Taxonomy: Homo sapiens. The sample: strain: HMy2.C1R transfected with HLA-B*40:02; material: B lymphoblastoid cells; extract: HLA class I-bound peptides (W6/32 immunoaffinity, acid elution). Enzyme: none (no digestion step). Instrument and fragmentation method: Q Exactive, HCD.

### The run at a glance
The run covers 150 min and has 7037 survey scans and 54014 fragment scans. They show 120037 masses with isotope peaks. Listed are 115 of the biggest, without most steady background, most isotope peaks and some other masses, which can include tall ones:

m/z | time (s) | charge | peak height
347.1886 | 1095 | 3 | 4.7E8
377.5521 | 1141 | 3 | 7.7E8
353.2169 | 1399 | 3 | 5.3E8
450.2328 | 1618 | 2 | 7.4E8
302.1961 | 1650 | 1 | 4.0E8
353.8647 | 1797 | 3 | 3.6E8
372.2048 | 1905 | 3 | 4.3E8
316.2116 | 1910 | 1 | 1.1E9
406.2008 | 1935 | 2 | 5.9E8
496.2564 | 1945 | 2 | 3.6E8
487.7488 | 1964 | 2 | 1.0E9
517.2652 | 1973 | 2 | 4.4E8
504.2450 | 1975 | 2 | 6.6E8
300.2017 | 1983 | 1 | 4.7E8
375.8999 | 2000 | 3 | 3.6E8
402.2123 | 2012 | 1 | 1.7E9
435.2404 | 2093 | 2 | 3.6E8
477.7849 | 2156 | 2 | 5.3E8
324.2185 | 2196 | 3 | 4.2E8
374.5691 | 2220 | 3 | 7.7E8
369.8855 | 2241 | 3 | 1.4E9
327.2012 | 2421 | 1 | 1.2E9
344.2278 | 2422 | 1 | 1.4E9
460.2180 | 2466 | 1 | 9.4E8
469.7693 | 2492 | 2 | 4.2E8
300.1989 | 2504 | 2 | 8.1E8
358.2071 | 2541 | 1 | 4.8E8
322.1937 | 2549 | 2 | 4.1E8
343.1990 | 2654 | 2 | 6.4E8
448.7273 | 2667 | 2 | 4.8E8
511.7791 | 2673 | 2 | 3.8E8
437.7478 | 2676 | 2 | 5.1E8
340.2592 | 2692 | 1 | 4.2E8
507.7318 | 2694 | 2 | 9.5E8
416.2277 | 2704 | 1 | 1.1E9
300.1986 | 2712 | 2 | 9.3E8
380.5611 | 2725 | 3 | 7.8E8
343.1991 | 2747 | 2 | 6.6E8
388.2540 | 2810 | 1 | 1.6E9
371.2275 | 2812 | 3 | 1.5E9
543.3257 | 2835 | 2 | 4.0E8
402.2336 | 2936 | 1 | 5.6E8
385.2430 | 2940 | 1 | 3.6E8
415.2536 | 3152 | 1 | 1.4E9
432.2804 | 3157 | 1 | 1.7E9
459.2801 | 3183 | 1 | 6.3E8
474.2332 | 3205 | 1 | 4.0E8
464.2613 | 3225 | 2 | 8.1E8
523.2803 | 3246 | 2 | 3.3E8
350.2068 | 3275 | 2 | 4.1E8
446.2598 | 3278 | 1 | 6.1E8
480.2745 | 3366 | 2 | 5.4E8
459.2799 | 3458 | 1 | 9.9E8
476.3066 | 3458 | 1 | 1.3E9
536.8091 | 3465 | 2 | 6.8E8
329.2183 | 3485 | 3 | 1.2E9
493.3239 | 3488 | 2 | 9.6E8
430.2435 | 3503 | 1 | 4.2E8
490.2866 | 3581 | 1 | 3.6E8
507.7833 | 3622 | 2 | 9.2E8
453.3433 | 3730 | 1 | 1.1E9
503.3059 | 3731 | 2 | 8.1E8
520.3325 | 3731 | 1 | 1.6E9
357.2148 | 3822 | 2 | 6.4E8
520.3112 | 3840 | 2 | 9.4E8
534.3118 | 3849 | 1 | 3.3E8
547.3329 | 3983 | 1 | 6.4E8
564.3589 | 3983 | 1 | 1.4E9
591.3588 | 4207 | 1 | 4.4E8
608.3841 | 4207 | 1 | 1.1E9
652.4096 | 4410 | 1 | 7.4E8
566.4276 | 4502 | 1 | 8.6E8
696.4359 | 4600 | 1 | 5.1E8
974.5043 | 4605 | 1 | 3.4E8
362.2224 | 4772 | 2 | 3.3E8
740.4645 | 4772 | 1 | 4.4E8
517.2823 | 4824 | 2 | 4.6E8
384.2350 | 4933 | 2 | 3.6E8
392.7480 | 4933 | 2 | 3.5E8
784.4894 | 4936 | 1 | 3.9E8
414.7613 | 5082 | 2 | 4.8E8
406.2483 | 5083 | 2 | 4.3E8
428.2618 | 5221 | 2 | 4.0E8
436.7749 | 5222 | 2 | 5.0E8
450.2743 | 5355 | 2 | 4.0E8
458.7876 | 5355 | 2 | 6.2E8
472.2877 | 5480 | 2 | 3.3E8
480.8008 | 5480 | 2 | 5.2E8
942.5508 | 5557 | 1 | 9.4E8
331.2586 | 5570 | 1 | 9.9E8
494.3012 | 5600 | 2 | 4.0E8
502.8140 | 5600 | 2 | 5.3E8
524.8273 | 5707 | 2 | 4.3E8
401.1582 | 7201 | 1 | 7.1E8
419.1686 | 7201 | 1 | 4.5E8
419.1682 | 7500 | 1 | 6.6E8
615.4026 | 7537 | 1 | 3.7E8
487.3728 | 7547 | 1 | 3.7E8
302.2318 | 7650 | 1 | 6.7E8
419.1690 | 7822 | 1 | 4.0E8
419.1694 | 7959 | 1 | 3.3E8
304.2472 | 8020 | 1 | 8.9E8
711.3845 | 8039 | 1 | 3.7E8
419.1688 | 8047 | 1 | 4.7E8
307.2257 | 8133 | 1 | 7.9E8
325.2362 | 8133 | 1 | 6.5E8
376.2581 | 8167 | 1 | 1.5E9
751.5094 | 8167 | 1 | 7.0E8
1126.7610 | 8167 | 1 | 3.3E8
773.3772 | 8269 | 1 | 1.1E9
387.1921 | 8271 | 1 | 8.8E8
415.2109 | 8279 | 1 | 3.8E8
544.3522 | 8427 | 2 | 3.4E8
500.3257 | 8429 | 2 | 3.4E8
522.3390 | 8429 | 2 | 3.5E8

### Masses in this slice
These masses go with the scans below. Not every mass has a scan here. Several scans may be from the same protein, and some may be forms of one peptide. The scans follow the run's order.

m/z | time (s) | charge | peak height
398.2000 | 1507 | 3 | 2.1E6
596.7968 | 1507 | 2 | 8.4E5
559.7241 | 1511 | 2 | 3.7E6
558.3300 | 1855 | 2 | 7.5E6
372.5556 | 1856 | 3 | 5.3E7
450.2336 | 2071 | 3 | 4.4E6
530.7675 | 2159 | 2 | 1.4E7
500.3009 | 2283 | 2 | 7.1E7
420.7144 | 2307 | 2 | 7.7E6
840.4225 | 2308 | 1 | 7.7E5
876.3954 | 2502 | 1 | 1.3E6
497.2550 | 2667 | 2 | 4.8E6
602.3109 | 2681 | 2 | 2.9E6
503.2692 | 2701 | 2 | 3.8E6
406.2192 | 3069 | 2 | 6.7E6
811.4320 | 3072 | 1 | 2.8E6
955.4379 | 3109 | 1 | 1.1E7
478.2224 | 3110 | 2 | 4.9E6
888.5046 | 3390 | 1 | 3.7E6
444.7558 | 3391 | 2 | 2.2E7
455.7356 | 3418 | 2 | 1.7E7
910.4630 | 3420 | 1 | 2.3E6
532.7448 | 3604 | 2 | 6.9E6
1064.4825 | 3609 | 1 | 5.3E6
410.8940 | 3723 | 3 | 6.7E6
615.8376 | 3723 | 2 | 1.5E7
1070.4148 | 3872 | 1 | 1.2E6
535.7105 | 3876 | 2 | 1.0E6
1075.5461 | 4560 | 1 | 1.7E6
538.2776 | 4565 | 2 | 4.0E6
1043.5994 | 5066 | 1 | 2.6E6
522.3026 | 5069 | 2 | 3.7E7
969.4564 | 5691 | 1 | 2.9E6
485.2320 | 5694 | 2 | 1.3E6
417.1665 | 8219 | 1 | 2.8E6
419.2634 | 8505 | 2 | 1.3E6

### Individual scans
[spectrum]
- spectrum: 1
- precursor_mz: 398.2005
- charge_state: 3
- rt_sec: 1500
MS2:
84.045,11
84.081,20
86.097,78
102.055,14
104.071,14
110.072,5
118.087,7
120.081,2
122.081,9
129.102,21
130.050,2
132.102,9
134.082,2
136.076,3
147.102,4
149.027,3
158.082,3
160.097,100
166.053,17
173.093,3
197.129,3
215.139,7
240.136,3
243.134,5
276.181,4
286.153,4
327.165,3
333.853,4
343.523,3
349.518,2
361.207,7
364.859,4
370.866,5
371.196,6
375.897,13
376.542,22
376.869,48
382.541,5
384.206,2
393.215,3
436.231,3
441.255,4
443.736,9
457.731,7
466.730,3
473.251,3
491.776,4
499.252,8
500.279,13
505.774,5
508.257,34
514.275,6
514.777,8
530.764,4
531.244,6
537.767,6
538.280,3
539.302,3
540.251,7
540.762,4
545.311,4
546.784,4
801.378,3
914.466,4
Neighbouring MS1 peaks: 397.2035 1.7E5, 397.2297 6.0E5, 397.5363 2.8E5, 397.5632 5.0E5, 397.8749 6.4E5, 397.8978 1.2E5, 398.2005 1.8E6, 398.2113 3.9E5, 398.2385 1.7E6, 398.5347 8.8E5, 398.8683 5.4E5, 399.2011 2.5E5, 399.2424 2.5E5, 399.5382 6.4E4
Best hit: IEREKEELM[Oxidation]
Confidence in the match: highly likely
Runners-up: nothing close
Source protein: Radixin (RDX, P35241) (or a close relative)
Ion assignments:
- 84.045: Imm-E-H2O
- 84.081: Imm-K-NH3
- 86.097: Imm-L/I
- 102.055: Imm-E
- 166.053: y1
- 215.139: a2
- 243.134: b2
- 376.869: precursor-CH4SO^3
- 384.206: b6-H2O^2
- 393.215: b6^2
- 457.731: b7^2
- 466.730: y7-H2O^2
- 508.257: y8-CH4SO^2
- 514.275: b8^2
- 531.244: y8-H2O^2
- 540.251: y8^2
- 914.466: b7

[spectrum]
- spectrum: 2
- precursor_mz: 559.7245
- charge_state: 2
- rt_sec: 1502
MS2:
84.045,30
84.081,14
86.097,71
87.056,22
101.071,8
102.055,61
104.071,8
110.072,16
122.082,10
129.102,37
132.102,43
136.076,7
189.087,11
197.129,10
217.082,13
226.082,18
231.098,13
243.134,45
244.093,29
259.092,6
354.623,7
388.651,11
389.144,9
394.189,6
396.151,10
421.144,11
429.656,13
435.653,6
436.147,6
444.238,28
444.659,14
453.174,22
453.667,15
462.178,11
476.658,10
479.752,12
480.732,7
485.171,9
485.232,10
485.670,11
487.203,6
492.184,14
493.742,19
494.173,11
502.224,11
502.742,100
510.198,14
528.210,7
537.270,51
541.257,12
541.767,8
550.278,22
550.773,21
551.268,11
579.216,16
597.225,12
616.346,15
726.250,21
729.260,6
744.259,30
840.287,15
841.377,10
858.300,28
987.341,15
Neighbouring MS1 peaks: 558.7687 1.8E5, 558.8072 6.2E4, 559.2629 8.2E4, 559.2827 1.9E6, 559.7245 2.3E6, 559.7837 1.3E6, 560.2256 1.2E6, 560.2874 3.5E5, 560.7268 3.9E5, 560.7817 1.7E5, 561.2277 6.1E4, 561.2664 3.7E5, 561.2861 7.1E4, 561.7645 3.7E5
Best hit: EEHNSM[Oxidation]NEL
Confidence in the match: almost certain
Runners-up: nothing close
Source protein: Nucleolar and spindle-associated protein 1 (NUSAP1, Q9BXS6)
Ion assignments:
- 84.045: Imm-E-H2O
- 86.097: Imm-L/I
- 87.056: Imm-N
- 102.055: a1
- 110.072: Imm-H
- 132.102: y1
- 226.082: internal NE-H2O
- 231.098: a2
- 243.134: y2-H2O
- 244.093: internal NE
- 259.092: b2
- 396.151: b3
- 421.144: b7-NH3^2
- 429.656: b7^2
- 485.171: b8-H2O^2
- 485.670: b8-NH3^2
- 492.184: b4-H2O
- 494.173: b8^2
- 510.198: b4
- 579.216: b5-H2O
- 597.225: b5
- 726.250: b6-H2O
- 744.259: b6
- 840.287: b7-H2O
- 858.300: b7
- 987.341: b8

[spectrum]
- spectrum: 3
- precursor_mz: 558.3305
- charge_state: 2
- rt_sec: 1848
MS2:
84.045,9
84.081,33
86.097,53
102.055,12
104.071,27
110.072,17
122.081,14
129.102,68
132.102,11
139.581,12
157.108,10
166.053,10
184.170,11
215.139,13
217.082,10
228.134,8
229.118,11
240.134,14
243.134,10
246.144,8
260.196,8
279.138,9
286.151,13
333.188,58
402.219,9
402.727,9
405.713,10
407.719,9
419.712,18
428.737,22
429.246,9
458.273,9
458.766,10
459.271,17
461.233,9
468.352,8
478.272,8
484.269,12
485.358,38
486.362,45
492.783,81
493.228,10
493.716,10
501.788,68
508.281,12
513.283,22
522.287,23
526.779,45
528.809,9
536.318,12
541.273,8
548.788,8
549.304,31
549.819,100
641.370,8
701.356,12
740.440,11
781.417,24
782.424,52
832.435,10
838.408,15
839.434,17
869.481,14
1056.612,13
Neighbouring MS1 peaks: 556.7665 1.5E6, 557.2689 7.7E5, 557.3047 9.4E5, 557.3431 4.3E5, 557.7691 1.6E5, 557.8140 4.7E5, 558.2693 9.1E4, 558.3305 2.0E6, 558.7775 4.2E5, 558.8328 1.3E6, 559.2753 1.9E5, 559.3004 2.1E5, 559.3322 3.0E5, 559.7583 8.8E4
Best hit: REARITEKL
Confidence in the match: highly likely
Runners-up: nothing close
Source protein: SWI/SNF-related matrix-associated actin-dependent regulator of chromatin subfamily A member 4 (SMARCA4, P51532)
Ion assignments:
- 84.045: Imm-E-H2O
- 84.081: Imm-K-NH3
- 86.097: Imm-L/I
- 102.055: Imm-E
- 132.102: y1
- 260.196: y2
- 286.151: b2
- 428.737: b7^2
- 484.269: b8-NH3^2
- 492.783: b8^2
- 513.283: b4
- 549.819: precursor-NH3^2
- 839.434: b7-NH3

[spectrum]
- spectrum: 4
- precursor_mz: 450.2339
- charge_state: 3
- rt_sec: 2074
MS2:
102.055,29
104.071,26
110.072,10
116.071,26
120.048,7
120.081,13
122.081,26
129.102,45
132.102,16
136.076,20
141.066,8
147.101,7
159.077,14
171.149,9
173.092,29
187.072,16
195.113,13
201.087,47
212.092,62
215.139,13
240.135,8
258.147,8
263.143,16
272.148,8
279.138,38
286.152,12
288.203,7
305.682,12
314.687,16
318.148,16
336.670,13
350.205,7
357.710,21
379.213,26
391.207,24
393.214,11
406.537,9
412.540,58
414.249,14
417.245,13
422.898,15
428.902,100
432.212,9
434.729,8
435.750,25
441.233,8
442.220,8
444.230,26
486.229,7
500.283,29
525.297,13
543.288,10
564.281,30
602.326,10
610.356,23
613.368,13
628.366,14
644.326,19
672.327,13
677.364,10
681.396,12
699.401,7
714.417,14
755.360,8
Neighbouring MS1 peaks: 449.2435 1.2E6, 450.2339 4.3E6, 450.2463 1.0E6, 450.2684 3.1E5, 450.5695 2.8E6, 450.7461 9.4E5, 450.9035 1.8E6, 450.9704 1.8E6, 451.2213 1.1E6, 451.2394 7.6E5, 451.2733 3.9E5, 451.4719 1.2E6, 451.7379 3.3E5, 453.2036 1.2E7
Best hit: REKEELM[Oxidation]ERL
Confidence in the match: almost certain
Runners-up: nothing close
Source protein: Radixin (RDX, P35241) (or a close relative)
Ion assignments:
- 102.055: Imm-E
- 132.102: y1
- 263.143: b4-H2O^2
- 272.148: b4^2
- 286.152: b2
- 288.203: y2
- 336.670: b5^2
- 393.214: b6^2
- 414.249: b3
- 417.245: y3
- 428.902: precursor-CH4SO^3
- 444.230: precursor-H2O^3
- 500.283: y4-CH4SO
- 543.288: b4
- 564.281: y4
- 613.368: y5-CH4SO
- 672.327: b5
- 677.364: y5

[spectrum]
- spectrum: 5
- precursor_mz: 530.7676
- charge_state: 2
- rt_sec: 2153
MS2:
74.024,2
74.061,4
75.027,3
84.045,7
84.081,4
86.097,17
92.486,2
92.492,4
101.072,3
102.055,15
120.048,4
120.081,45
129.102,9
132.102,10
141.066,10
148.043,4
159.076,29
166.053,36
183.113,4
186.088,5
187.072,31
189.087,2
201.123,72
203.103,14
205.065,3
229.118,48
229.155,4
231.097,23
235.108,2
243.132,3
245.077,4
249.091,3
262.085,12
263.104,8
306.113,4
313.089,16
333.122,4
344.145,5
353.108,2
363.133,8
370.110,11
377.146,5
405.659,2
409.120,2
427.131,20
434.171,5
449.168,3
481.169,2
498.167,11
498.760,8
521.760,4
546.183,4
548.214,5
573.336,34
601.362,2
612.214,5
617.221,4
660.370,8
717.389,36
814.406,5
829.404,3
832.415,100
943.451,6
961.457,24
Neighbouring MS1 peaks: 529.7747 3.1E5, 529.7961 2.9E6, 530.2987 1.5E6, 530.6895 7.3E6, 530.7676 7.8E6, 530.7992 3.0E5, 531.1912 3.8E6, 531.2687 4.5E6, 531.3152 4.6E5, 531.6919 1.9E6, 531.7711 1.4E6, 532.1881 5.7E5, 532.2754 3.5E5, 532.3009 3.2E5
Best hit: VEDGSPRTSL
Confidence in the match: almost certain
Runners-up: nothing close
Source protein: Intercellular adhesion molecule 3 (ICAM3, P32942)
Ion assignments:
- 74.061: Imm-T
- 84.045: Imm-E-H2O
- 86.097: Imm-L/I
- 102.055: Imm-E
- 132.102: y1
- 189.087: internal TS
- 201.123: a2
- 229.118: b2
- 245.077: internal ED
- 344.145: b3
- 521.760: precursor-H2O^2
- 573.336: y5
- 660.370: y6
- 717.389: y7
- 814.406: y8-H2O
- 832.415: y8
- 943.451: y9-H2O
- 961.457: y9

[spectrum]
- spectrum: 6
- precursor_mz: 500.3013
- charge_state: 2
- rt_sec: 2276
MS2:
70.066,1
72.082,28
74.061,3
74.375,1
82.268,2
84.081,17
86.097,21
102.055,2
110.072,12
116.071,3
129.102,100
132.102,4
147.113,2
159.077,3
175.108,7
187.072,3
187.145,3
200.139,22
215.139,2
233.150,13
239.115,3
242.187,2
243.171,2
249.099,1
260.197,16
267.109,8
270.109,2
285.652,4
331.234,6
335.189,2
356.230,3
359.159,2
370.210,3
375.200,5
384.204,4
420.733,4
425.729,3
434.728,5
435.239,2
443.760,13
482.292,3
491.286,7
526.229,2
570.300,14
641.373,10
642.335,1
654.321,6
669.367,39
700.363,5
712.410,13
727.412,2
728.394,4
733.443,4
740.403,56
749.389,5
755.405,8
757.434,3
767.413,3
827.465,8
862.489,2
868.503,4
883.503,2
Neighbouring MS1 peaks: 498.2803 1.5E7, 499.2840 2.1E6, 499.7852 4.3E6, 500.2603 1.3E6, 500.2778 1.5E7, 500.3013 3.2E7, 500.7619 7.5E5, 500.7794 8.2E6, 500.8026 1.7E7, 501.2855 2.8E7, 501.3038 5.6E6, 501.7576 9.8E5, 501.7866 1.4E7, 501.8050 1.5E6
Best hit: DLRGQVAKL
Confidence in the match: more likely than not
Runners-up: nothing close
Ion assignments:
- 72.082: Imm-V
- 84.081: Imm-K-NH3
- 86.097: Imm-L/I
- 132.102: y1
- 242.187: y2-H2O
- 243.171: y2-NH3
- 260.197: y2
- 285.652: b5^2
- 331.234: y3
- 335.189: b6^2
- 570.300: b5
- 641.373: a6
- 669.367: b6
- 712.410: a7
- 740.403: b7
- 868.503: b8

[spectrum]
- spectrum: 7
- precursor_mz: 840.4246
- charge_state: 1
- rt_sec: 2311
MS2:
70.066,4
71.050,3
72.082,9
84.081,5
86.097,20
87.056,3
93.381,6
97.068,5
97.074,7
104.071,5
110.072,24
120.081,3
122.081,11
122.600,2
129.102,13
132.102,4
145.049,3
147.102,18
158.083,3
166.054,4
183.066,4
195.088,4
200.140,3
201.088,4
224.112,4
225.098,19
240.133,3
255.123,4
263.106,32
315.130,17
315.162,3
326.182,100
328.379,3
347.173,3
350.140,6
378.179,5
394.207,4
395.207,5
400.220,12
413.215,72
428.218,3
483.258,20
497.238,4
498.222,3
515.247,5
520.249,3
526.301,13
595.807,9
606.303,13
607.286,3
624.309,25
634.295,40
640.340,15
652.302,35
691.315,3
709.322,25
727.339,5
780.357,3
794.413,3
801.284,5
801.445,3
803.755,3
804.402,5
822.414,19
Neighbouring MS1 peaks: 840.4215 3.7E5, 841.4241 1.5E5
Best hit: AENISHGL
Confidence in the match: almost certain
Runners-up: nothing close
Source protein: AMP deaminase 2 (AMPD2, Q01433)
Ion assignments:
- 86.097: Imm-L/I
- 87.056: Imm-N
- 110.072: Imm-H
- 132.102: y1
- 195.088: internal HG
- 201.088: b2
- 225.098: internal SH
- 315.130: b3
- 326.182: y3
- 395.207: y4-H2O
- 400.220: a4
- 413.215: y4
- 428.218: b4
- 497.238: b5-H2O
- 498.222: b5-NH3
- 515.247: b5
- 526.301: y5
- 624.309: a6
- 634.295: b6-H2O
- 640.340: y6
- 652.302: b6
- 691.315: b7-H2O
- 709.322: b7
- 822.414: precursor-H2O

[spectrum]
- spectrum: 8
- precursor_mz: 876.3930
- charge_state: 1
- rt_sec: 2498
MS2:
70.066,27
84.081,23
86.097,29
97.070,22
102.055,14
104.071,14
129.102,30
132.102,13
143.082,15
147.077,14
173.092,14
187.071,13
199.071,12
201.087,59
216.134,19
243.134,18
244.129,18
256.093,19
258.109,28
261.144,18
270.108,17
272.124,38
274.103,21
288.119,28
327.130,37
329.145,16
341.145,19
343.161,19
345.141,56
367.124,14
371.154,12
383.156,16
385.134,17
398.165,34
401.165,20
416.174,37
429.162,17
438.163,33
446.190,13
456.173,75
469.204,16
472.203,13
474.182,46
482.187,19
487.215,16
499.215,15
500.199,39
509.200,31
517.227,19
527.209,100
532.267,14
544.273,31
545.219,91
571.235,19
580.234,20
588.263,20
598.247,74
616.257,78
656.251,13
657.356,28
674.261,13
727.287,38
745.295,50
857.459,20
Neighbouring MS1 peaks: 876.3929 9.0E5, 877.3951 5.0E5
Best hit: AEGSEAAEL
Confidence in the match: almost certain
Runners-up: nothing close
Source protein: ATP-binding cassette sub-family F member 3 (ABCF3, Q9NUQ8)
Ion assignments:
- 86.097: Imm-L/I
- 102.055: Imm-E
- 132.102: y1
- 143.082: internal AA
- 173.092: a2
- 187.071: internal EG
- 201.087: b2
- 243.134: y2-H2O
- 256.093: internal EGS-H2O
- 258.109: b3
- 261.144: y2
- 270.108: internal SEA-H2O
- 272.124: internal EAA
- 274.103: internal EGS
- 288.119: internal SEA
- 327.130: b4-H2O
- 345.141: b4
- 401.165: internal EAAE
- 446.190: a5
- 456.173: b5-H2O
- 474.182: b5
- 517.227: a6
- 527.209: b6-H2O
- 532.267: y5
- 545.219: b6
- 588.263: a7
- 598.247: b7-H2O
- 616.257: b7
- 727.287: b8-H2O
- 745.295: b8

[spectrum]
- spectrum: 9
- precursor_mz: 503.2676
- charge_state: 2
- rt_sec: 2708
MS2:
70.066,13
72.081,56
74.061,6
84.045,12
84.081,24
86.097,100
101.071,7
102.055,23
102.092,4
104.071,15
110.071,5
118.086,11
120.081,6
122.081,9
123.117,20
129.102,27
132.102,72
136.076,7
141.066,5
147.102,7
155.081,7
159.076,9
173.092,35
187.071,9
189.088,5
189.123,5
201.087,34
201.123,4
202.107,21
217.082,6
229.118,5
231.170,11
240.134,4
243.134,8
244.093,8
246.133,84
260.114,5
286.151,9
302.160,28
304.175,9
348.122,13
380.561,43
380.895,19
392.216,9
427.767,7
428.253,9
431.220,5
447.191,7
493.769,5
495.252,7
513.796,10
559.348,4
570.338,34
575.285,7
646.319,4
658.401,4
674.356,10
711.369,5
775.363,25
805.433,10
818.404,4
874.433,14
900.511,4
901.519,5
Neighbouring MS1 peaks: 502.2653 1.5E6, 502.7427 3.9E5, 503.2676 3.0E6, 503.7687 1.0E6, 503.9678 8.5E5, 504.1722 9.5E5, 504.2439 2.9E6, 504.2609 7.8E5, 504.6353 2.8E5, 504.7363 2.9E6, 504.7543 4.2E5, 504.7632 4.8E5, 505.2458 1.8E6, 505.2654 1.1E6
Best hit: AEM[Oxidation]VKAEVL
Confidence in the match: almost certain
Runners-up: nothing close
Source protein: Centrosomal protein of 152 kDa (CEP152, O94986)
Ion assignments:
- 72.081: Imm-V
- 84.045: Imm-E-H2O
- 84.081: Imm-K-NH3
- 86.097: Imm-L/I
- 102.055: Imm-E
- 132.102: y1
- 173.092: a2
- 201.087: b2
- 231.170: y2
- 348.122: b3
- 428.253: internal VKAE
- 447.191: b4
- 559.348: y5
- 575.285: b5
- 646.319: b6
- 711.369: b7-CH4SO
- 775.363: b7
- 874.433: b8

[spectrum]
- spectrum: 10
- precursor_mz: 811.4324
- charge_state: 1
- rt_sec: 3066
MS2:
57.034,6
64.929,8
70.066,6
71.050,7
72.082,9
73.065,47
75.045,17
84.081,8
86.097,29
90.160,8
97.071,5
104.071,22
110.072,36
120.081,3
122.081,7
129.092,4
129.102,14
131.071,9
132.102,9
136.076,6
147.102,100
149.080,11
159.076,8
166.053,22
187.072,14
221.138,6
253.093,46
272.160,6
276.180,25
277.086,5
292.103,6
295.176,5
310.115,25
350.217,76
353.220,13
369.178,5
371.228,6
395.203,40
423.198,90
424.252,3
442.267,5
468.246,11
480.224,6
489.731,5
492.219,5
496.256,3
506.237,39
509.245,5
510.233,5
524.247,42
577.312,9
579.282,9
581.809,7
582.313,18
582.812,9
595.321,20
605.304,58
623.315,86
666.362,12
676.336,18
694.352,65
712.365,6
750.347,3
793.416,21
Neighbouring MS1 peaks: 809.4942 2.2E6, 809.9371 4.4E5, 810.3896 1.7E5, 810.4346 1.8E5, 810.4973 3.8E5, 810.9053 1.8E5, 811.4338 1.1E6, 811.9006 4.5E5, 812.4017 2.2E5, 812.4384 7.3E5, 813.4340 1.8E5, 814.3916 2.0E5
Best hit: HDGITVAV
Confidence in the match: almost certain
Runners-up: nothing close
Source protein: Ragulator complex protein LAMTOR5 (LAMTOR5, O43504)
Ion assignments:
- 72.082: Imm-V
- 86.097: Imm-L/I
- 110.072: Imm-H
- 253.093: b2
- 272.160: internal GIT
- 310.115: b3
- 371.228: y4-H2O
- 395.203: a4
- 423.198: b4
- 506.237: b5-H2O
- 524.247: b5
- 595.321: a6
- 605.304: b6-H2O
- 623.315: b6
- 666.362: a7
- 676.336: b7-H2O
- 694.352: b7
- 793.416: precursor-H2O

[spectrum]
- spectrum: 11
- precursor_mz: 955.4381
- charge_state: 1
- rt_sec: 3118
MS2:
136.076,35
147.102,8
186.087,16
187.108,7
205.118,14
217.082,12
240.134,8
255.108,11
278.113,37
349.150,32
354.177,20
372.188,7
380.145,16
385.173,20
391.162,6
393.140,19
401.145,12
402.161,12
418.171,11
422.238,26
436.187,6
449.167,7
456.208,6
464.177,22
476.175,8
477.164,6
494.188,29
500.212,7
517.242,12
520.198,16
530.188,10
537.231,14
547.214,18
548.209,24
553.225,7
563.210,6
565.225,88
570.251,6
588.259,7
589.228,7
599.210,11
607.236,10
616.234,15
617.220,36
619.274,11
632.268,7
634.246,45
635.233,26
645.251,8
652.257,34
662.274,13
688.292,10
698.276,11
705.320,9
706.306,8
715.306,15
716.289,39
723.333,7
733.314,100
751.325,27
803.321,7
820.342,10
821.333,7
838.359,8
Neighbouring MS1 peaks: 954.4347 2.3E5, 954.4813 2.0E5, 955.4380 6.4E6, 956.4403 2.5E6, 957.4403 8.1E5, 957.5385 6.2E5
Best hit: TDYNASVSV
Confidence in the match: almost certain
Runners-up: nothing close
Source protein: Heterogeneous nuclear ribonucleoprotein K (HNRNPK, P61978)
Ion assignments:
- 136.076: Imm-Y
- 186.087: internal NA
- 187.108: y2-H2O
- 205.118: y2
- 217.082: b2
- 278.113: internal YN
- 349.150: internal YNA
- 372.188: internal NASV
- 380.145: b3
- 393.140: internal DYN
- 464.177: internal DYNA
- 476.175: b4-H2O
- 477.164: b4-NH3
- 494.188: b4
- 537.231: a5
- 547.214: b5-H2O
- 565.225: b5
- 634.246: b6-H2O
- 635.233: b6-NH3
- 652.257: b6
- 723.333: a7
- 733.314: b7-H2O
- 751.325: b7
- 820.342: b8-H2O
- 821.333: b8-NH3
- 838.359: b8

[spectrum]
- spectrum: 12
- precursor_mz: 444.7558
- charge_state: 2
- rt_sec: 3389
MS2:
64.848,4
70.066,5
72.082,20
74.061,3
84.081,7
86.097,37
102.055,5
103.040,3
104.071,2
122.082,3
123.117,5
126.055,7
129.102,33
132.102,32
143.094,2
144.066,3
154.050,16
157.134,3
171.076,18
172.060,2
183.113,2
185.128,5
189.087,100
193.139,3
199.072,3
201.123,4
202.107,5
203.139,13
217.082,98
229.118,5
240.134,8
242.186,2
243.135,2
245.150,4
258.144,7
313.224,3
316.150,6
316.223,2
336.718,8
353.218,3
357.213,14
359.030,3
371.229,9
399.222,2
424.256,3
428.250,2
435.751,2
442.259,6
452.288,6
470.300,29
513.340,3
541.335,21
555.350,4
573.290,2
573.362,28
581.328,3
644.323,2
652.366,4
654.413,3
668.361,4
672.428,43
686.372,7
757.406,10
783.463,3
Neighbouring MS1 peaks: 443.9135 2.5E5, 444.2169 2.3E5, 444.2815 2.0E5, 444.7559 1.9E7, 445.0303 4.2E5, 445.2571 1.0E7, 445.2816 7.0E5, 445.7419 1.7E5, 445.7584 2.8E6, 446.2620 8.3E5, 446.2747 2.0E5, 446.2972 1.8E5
Best hit: SEVEKIAL
Confidence in the match: almost certain
Runners-up: nothing close
Source protein: Opioid growth factor receptor (OGFR, Q9NZT2)
Ion assignments:
- 72.082: Imm-V
- 84.081: Imm-K-NH3
- 86.097: Imm-L/I
- 102.055: Imm-E
- 132.102: y1
- 185.128: y2-H2O
- 189.087: a2
- 199.072: b2-H2O
- 201.123: internal EV-CO
- 203.139: y2
- 217.082: b2
- 229.118: internal EV
- 240.134: internal EK-H2O
- 242.186: internal KI
- 258.144: internal EK
- 313.224: internal KIA
- 316.150: b3
- 316.223: y3
- 336.718: y6^2
- 353.218: internal EKI-H2O
- 357.213: internal VEK
- 371.229: internal EKI
- 435.751: precursor-H2O^2
- 470.300: internal VEKI
- 555.350: y5-H2O
- 573.290: b5
- 573.362: y5
- 654.413: y6-H2O
- 668.361: b6-H2O
- 672.428: y6
- 686.372: b6
- 757.406: b7
- 783.463: y7-H2O

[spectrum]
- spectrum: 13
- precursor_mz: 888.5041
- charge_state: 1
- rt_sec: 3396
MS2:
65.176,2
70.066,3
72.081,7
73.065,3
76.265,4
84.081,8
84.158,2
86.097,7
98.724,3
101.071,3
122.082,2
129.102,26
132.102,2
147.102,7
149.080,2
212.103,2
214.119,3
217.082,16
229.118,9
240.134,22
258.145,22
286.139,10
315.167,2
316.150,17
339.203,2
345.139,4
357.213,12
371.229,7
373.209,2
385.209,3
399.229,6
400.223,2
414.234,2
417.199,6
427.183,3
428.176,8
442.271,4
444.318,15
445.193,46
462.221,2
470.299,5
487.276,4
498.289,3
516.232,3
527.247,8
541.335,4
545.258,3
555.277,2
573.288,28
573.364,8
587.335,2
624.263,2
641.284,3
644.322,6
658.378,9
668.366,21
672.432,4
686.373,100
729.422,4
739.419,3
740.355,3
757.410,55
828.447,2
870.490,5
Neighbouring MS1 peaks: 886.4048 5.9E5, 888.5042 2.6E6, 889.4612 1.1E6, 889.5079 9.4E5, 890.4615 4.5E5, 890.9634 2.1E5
Same neutral mass as scan 12, at another charge and at about the same time. Shared peaks include scan 12's b2, b3, b5, b6, b7, y1, y5 and y6.
Best hit: SEVEKIAL
Confidence in the match: almost certain
Runners-up: nothing close
Source protein: Opioid growth factor receptor (OGFR, Q9NZT2)
Ion assignments:
- 72.081: Imm-V
- 84.081: Imm-K-NH3
- 86.097: Imm-L/I
- 132.102: y1
- 217.082: b2
- 229.118: internal EV
- 240.134: internal EK-H2O
- 258.145: internal EK
- 316.150: b3
- 339.203: internal VEK-H2O
- 357.213: internal VEK
- 371.229: internal EKI
- 417.199: a4
- 427.183: b4-H2O
- 444.318: y4
- 445.193: b4
- 470.299: internal VEKI
- 555.277: b5-H2O
- 573.288: b5
- 573.364: y5
- 658.378: a6
- 668.366: b6-H2O
- 672.432: y6
- 686.373: b6
- 757.410: b7
- 870.490: precursor-H2O

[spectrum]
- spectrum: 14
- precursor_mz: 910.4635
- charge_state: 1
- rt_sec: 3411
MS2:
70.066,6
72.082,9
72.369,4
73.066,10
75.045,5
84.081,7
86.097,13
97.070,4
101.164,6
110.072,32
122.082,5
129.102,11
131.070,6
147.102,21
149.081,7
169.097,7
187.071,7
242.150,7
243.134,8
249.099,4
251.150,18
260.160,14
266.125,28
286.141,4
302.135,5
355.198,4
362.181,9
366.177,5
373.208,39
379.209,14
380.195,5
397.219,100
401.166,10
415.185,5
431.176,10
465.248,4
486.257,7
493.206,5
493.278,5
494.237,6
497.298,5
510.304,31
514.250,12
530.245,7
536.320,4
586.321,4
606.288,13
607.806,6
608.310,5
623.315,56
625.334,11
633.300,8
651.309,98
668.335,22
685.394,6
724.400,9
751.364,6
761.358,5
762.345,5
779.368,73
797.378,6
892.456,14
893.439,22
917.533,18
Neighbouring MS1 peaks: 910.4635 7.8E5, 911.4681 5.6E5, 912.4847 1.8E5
Best hit: GEVDLHQL
Confidence in the match: almost certain
Runners-up: nothing close
Source protein: Ferry endosomal RAB5 effector complex subunit 3 (FERRY3, Q9NQ89)
Ion assignments:
- 72.082: Imm-V
- 86.097: Imm-L/I
- 110.072: Imm-H
- 187.071: b2
- 242.150: y2-H2O
- 251.150: internal LH
- 260.160: y2
- 266.125: internal HQ
- 286.141: b3
- 366.177: internal DLH
- 379.209: y3-H2O
- 397.219: y3
- 401.166: b4
- 465.248: internal VDLH
- 486.257: a5
- 493.278: y4-NH3
- 494.237: internal DLHQ
- 510.304: y4
- 514.250: b5
- 623.315: a6
- 625.334: y5
- 633.300: b6-H2O
- 651.309: b6
- 724.400: y6
- 761.358: b7-H2O
- 762.345: b7-NH3
- 779.368: b7
- 892.456: precursor-H2O
- 893.439: precursor-NH3

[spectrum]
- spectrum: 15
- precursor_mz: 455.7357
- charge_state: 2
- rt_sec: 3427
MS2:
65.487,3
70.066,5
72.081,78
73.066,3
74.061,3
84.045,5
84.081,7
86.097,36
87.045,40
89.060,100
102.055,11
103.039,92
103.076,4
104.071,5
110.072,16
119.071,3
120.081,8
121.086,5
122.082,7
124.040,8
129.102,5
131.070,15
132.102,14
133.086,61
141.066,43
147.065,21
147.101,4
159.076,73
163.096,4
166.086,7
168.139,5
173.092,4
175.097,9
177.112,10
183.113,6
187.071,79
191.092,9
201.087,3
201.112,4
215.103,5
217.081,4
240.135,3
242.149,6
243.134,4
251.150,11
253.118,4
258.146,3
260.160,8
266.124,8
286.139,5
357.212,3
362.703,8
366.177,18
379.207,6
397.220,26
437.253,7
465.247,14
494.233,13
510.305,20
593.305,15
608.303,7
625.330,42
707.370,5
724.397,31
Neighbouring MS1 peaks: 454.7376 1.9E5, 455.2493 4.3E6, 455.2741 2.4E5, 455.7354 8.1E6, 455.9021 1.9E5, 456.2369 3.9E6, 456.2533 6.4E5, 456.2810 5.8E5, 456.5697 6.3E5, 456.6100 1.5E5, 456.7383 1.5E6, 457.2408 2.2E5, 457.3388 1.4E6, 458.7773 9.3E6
Same neutral mass as scan 14, at another charge and at about the same time. Shared peaks include scan 14's b2, b3, y2, y3, y4, y5 and y6.
Best hit: GEVDLHQL
Confidence in the match: almost certain
Runners-up: nothing close
Source protein: Ferry endosomal RAB5 effector complex subunit 3 (FERRY3, Q9NQ89)
Ion assignments:
- 72.081: Imm-V
- 84.045: Imm-E-H2O
- 86.097: Imm-L/I
- 102.055: Imm-E
- 110.072: Imm-H
- 132.102: y1
- 159.076: a2
- 187.071: b2
- 215.103: internal VD
- 242.149: y2-H2O
- 243.134: y2-NH3
- 251.150: internal LH
- 258.146: a3
- 260.160: y2
- 266.124: internal HQ
- 286.139: b3
- 362.703: y6^2
- 366.177: internal DLH
- 379.207: y3-H2O
- 397.220: y3
- 465.247: internal VDLH
- 494.233: internal DLHQ
- 510.305: y4
- 608.303: y5-NH3
- 625.330: y5
- 707.370: y6-NH3
- 724.397: y6

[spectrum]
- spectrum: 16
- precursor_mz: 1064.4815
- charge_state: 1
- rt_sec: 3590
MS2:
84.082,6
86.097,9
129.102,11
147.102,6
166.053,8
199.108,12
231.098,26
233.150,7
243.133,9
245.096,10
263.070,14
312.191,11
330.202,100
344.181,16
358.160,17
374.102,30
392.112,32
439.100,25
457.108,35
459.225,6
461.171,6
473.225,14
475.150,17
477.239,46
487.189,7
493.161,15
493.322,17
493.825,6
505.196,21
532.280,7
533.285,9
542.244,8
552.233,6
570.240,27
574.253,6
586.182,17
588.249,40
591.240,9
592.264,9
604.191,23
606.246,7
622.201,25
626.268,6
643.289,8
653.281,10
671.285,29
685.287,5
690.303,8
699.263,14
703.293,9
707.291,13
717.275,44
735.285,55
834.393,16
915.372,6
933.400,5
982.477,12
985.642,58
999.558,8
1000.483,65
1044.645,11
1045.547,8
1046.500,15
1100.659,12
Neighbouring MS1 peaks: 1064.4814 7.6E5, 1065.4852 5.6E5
Best hit: TEIEDM[Oxidation]PTL
Confidence in the match: almost certain
Runners-up: nothing close
Source protein: E3 ubiquitin-protein ligase RNF168 (RNF168, Q8IYW5)
Ion assignments:
- 86.097: Imm-L/I
- 231.098: b2
- 233.150: y2
- 312.191: y3-H2O
- 330.202: y3
- 344.181: b3
- 358.160: internal IED
- 374.102: internal EDM[Oxidation]-H2O
- 392.112: internal EDM[Oxidation]
- 459.225: y4-H2O
- 461.171: internal DM[Oxidation]PT
- 473.225: b4
- 477.239: y4
- 505.196: internal IEDM[Oxidation]
- 570.240: b5-H2O
- 574.253: y5-H2O
- 588.249: b5
- 592.264: y5
- 671.285: b6-CH4SO
- 703.293: y6-H2O
- 707.291: a6
- 717.275: b6-H2O
- 735.285: b6
- 834.393: y7
- 915.372: b8-H2O
- 1000.483: precursor-CH4SO

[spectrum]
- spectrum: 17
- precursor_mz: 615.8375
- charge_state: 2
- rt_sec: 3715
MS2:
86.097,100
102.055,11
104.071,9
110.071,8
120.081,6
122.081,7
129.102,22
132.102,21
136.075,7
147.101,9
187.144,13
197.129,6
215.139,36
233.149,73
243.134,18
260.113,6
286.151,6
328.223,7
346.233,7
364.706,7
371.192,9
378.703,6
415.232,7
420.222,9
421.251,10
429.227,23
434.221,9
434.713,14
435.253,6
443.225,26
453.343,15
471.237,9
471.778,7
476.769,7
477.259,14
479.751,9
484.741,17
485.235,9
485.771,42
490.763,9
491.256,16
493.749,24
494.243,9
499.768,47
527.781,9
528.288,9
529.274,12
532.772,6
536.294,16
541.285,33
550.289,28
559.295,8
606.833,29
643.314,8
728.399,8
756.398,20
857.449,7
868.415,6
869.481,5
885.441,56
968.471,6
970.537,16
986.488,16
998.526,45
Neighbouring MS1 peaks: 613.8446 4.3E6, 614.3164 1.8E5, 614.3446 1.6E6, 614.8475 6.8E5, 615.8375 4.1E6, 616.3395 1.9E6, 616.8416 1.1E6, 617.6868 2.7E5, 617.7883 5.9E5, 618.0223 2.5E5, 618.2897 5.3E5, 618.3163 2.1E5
Best hit: REKDNLELTL
Confidence in the match: almost certain
Runners-up: nothing close
Source protein: Centrosomal protein of 152 kDa (CEP152, O94986)
Ion assignments:
- 86.097: Imm-L/I
- 102.055: Imm-E
- 132.102: y1
- 215.139: y2-H2O
- 233.149: y2
- 243.134: internal LE
- 286.151: b2
- 328.223: y3-H2O
- 346.233: y3
- 378.703: b6^2
- 434.221: b7-H2O^2
- 434.713: b7-NH3^2
- 443.225: b7^2
- 490.763: b8-H2O^2
- 491.256: b8-NH3^2
- 499.768: b8^2
- 529.274: b4
- 541.285: b9-H2O^2
- 550.289: b9^2
- 606.833: precursor-H2O^2
- 643.314: b5
- 756.398: b6
- 857.449: a7
- 868.415: b7-NH3
- 885.441: b7
- 970.537: a8
- 998.526: b8

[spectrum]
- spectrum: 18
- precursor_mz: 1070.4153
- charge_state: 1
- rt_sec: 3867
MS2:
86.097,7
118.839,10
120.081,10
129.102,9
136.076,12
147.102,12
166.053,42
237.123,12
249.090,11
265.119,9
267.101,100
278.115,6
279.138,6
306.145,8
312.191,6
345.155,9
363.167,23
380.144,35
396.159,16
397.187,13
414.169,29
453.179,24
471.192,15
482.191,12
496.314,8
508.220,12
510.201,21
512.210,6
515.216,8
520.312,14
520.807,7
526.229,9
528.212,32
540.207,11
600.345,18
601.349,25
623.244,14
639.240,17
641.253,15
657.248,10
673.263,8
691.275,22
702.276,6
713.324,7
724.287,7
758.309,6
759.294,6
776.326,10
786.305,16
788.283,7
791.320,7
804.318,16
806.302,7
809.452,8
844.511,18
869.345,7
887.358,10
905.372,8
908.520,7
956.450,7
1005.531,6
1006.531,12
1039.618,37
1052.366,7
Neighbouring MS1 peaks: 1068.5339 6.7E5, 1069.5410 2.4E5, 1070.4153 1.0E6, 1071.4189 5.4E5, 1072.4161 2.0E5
Best hit: TYDYGGFTM[Oxidation]
Confidence in the match: almost certain
Runners-up: nothing close
Source protein: Heterogeneous nuclear ribonucleoprotein K (HNRNPK, P61978)
Ion assignments:
- 120.081: Imm-F
- 136.076: Imm-Y
- 166.053: y1
- 237.123: a2
- 249.090: y2-H2O
- 265.119: b2
- 267.101: y2
- 278.115: internal YGG
- 306.145: internal GFT
- 363.167: internal GGFT
- 380.144: b3
- 396.159: y3-H2O
- 414.169: y3
- 453.179: y4-H2O
- 471.192: y4
- 510.201: y5-H2O
- 528.212: y5
- 639.240: b6-H2O
- 657.248: b6
- 673.263: y6-H2O
- 691.275: y6
- 776.326: a7
- 786.305: b7-H2O
- 804.318: b7
- 806.302: y7
- 887.358: b8-H2O
- 905.372: b8

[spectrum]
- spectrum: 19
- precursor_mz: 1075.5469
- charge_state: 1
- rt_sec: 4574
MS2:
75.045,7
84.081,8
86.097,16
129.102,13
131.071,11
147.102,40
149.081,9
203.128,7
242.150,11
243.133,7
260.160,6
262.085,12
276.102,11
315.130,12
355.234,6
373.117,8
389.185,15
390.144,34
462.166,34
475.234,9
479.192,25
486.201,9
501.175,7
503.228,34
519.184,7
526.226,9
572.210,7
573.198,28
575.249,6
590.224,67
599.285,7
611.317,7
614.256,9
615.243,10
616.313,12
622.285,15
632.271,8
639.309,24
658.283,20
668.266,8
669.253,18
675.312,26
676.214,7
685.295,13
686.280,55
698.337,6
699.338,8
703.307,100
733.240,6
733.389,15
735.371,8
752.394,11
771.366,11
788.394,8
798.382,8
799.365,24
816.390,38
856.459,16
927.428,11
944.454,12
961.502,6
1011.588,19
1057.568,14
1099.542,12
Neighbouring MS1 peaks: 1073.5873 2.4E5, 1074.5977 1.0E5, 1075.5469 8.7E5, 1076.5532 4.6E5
Best hit: AENM[Oxidation]QIIQL
Confidence in the match: almost certain
Runners-up: nothing close
Source protein: Centrosomal protein of 152 kDa (CEP152, O94986)
Ion assignments:
- 86.097: Imm-L/I
- 242.150: y2-H2O
- 260.160: y2
- 262.085: internal NM[Oxidation]
- 276.102: internal M[Oxidation]Q
- 315.130: b3
- 355.234: y3-H2O
- 389.185: internal M[Oxidation]QI
- 390.144: internal NM[Oxidation]Q
- 462.166: b4
- 503.228: internal NM[Oxidation]QI
- 519.184: internal ENM[Oxidation]Q
- 526.226: b5-CH4SO
- 572.210: b5-H2O
- 573.198: b5-NH3
- 590.224: b5
- 639.309: b6-CH4SO
- 675.312: a6
- 685.295: b6-H2O
- 686.280: b6-NH3
- 703.307: b6
- 752.394: b7-CH4SO
- 788.394: a7
- 798.382: b7-H2O
- 799.365: b7-NH3
- 816.390: b7
- 927.428: b8-NH3
- 944.454: b8

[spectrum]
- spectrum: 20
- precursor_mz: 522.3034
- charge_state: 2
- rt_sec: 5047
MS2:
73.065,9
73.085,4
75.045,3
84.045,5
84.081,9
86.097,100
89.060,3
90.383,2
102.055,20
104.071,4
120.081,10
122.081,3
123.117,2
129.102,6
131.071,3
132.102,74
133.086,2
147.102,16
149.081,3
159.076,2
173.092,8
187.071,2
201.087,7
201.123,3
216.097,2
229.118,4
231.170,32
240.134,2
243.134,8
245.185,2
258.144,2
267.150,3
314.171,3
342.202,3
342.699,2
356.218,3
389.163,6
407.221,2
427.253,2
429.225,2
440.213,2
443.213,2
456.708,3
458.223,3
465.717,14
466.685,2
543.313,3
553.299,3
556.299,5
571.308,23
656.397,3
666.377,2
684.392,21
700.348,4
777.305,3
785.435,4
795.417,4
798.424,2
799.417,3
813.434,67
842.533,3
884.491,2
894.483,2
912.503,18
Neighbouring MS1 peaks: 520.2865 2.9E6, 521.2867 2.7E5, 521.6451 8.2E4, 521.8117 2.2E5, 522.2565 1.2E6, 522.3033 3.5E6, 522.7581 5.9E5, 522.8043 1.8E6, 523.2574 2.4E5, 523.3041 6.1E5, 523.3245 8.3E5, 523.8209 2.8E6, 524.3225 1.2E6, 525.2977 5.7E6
Best hit: KEAEILEVL
Confidence in the match: almost certain
Runners-up: nothing close
Source protein: Oxygen-dependent coproporphyrinogen-III oxidase, mitochondrial (CPOX, P36551)
Ion assignments:
- 84.045: Imm-E-H2O
- 84.081: Imm-K-NH3
- 86.097: Imm-L/I
- 102.055: Imm-E
- 132.102: y1
- 173.092: internal EA-CO
- 201.087: internal EA
- 201.123: internal EV-CO
- 229.118: internal EV
- 231.170: y2
- 240.134: b2-H2O
- 243.134: internal EI
- 258.144: b2
- 314.171: internal AEI
- 342.202: y3-H2O
- 342.699: b6^2
- 356.218: internal EIL
- 407.221: b7^2
- 427.253: internal AEIL
- 440.213: b4-H2O
- 443.213: internal EAEI
- 458.223: b4
- 543.313: a5
- 553.299: b5-H2O
- 571.308: b5
- 656.397: a6
- 666.377: b6-H2O
- 684.392: b6
- 785.435: a7
- 795.417: b7-H2O
- 813.434: b7
- 912.503: b8

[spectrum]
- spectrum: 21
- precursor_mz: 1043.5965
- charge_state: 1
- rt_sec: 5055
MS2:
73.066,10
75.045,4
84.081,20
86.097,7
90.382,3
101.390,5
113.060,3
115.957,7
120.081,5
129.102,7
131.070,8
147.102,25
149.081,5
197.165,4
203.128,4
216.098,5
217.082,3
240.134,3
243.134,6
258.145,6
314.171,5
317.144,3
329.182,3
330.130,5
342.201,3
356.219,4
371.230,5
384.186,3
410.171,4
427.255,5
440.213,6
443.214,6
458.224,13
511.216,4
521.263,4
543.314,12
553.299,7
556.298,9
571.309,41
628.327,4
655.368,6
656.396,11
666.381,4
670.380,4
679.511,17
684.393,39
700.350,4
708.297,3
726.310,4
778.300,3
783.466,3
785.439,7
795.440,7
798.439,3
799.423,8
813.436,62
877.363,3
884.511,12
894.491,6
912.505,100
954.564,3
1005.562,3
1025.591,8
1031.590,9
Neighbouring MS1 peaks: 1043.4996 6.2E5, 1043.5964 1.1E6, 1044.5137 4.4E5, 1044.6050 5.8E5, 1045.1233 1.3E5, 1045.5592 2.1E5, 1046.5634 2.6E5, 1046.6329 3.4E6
Same neutral mass as scan 20, in a different charge state and at about the same time. Shared peaks include that scan's b2, b4, b5, b6, b7 and b8.
Best hit: KEAEILEVL
Confidence in the match: almost certain
Runners-up: nothing close
Source protein: Oxygen-dependent coproporphyrinogen-III oxidase, mitochondrial (CPOX, P36551)
Ion assignments:
- 84.081: Imm-K-NH3
- 86.097: Imm-L/I
- 243.134: internal EI
- 258.145: b2
- 314.171: internal AEI
- 329.182: b3
- 330.130: internal EAE
- 342.201: y3-H2O
- 356.219: internal EIL
- 427.255: internal AEIL
- 440.213: b4-H2O
- 443.214: internal EAEI
- 458.224: b4
- 543.314: a5
- 553.299: b5-H2O
- 571.309: b5
- 656.396: a6
- 666.381: b6-H2O
- 684.393: b6
- 785.439: a7
- 813.436: b7
- 884.511: a8
- 894.491: b8-H2O
- 912.505: b8
- 1025.591: precursor-H2O

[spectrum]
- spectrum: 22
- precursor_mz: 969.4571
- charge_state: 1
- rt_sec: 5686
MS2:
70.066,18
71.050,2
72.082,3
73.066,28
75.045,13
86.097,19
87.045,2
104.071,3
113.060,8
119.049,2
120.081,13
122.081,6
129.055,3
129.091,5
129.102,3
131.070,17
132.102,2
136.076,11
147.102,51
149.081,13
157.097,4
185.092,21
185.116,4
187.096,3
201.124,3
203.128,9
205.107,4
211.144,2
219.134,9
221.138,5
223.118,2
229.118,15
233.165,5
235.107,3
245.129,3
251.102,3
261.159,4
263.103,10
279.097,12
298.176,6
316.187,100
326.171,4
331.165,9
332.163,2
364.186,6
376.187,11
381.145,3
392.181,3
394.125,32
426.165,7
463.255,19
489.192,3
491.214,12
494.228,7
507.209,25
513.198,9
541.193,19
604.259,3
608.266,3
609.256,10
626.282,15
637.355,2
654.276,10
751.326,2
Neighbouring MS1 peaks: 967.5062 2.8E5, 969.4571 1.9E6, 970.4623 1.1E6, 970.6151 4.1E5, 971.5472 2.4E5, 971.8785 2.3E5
Best hit: IDYDFPSL
Confidence in the match: almost certain
Runners-up: nothing close
Source protein: MKI67 FHA domain-interacting nucleolar phosphoprotein (NIFK, Q9BYG3)
Ion assignments:
- 70.066: Imm-P
- 86.097: Imm-L/I
- 120.081: Imm-F
- 132.102: y1
- 136.076: Imm-Y
- 201.124: a2
- 219.134: y2
- 229.118: b2
- 298.176: y3-H2O
- 316.187: y3
- 332.163: internal FPS
- 364.186: a3
- 392.181: b3
- 394.125: internal DYD
- 426.165: internal YDF
- 463.255: y4
- 507.209: b4
- 541.193: internal DYDF
- 626.282: a5
- 654.276: b5
- 751.326: b6

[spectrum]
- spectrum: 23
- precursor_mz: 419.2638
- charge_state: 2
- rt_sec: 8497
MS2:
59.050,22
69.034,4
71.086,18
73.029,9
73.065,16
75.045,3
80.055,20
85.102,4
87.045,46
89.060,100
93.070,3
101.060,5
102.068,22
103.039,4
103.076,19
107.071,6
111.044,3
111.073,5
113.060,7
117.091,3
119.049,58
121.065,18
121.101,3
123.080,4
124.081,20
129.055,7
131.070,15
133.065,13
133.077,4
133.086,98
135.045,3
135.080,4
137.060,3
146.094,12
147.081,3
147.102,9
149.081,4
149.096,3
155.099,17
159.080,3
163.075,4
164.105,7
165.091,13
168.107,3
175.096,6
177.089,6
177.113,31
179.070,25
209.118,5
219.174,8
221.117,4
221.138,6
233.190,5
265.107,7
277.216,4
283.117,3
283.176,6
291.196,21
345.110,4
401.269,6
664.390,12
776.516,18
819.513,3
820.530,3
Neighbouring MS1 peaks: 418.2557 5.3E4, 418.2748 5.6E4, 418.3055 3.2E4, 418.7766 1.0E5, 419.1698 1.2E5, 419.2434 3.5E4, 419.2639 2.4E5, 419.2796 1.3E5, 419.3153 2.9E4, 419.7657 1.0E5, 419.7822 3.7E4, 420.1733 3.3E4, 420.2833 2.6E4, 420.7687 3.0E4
Best hit: no reliable match

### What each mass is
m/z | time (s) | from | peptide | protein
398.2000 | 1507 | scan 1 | IEREKEELM[Oxidation] | RDX (or a close relative)
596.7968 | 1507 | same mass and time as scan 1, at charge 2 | IEREKEELM[Oxidation] | RDX (or a close relative)
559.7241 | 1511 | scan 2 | EEHNSM[Oxidation]NEL | NUSAP1
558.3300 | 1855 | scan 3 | REARITEKL | SMARCA4
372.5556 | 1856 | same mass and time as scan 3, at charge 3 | REARITEKL | SMARCA4
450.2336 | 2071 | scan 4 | REKEELM[Oxidation]ERL | RDX (or a close relative)
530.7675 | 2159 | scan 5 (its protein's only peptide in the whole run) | VEDGSPRTSL | ICAM3 (rests on one peptide)
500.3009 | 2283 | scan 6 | DLRGQVAKL (uncertain) | -
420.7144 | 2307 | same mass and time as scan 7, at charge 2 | AENISHGL | AMPD2
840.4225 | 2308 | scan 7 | AENISHGL | AMPD2
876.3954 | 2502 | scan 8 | AEGSEAAEL | ABCF3
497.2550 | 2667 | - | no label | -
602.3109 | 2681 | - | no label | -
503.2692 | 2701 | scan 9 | AEM[Oxidation]VKAEVL | CEP152
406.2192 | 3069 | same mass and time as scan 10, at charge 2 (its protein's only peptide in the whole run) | HDGITVAV | LAMTOR5 (rests on one peptide)
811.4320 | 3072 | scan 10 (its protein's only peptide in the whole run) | HDGITVAV | LAMTOR5 (rests on one peptide)
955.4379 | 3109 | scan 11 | TDYNASVSV | HNRNPK
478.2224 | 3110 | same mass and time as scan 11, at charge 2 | TDYNASVSV | HNRNPK
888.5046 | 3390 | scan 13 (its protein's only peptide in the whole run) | SEVEKIAL | OGFR (rests on one peptide)
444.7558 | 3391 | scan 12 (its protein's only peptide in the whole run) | SEVEKIAL | OGFR (rests on one peptide)
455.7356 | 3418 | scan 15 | GEVDLHQL | FERRY3
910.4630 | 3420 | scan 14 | GEVDLHQL | FERRY3
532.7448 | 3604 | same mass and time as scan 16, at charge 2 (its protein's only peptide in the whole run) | TEIEDM[Oxidation]PTL | RNF168 (rests on one peptide)
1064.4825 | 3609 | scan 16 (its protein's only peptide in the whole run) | TEIEDM[Oxidation]PTL | RNF168 (rests on one peptide)
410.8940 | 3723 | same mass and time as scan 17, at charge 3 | REKDNLELTL | CEP152
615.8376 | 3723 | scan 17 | REKDNLELTL | CEP152
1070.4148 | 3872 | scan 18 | TYDYGGFTM[Oxidation] | HNRNPK
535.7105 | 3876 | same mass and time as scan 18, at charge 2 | TYDYGGFTM[Oxidation] | HNRNPK
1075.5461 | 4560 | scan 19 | AENM[Oxidation]QIIQL | CEP152
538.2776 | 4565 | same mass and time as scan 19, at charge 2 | AENM[Oxidation]QIIQL | CEP152
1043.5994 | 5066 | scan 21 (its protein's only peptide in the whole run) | KEAEILEVL | CPOX (rests on one peptide)
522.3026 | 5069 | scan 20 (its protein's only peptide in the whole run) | KEAEILEVL | CPOX (rests on one peptide)
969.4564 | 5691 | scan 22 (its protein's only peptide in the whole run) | IDYDFPSL | NIFK (rests on one peptide)
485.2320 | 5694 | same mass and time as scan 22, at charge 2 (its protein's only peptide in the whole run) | IDYDFPSL | NIFK (rests on one peptide)
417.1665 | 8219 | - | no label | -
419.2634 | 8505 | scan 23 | no label | -

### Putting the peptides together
- Scans 1 and 4: 2 peptides of Radixin (RDX, P35241). These scans cover residues 340-351 of its 583 residues. Each could also come from a close relative.
- Scans 9, 17 and 19: 3 peptides of Centrosomal protein of 152 kDa (CEP152, O94986). These scans cover residues 233-241, 738-747 and 1293-1301 of its 1710 residues.
- Scans 11 and 18: 2 peptides of Heterogeneous nuclear ribonucleoprotein K (HNRNPK, P61978). These scans cover residues 70-78 and 233-241 of its 463 residues.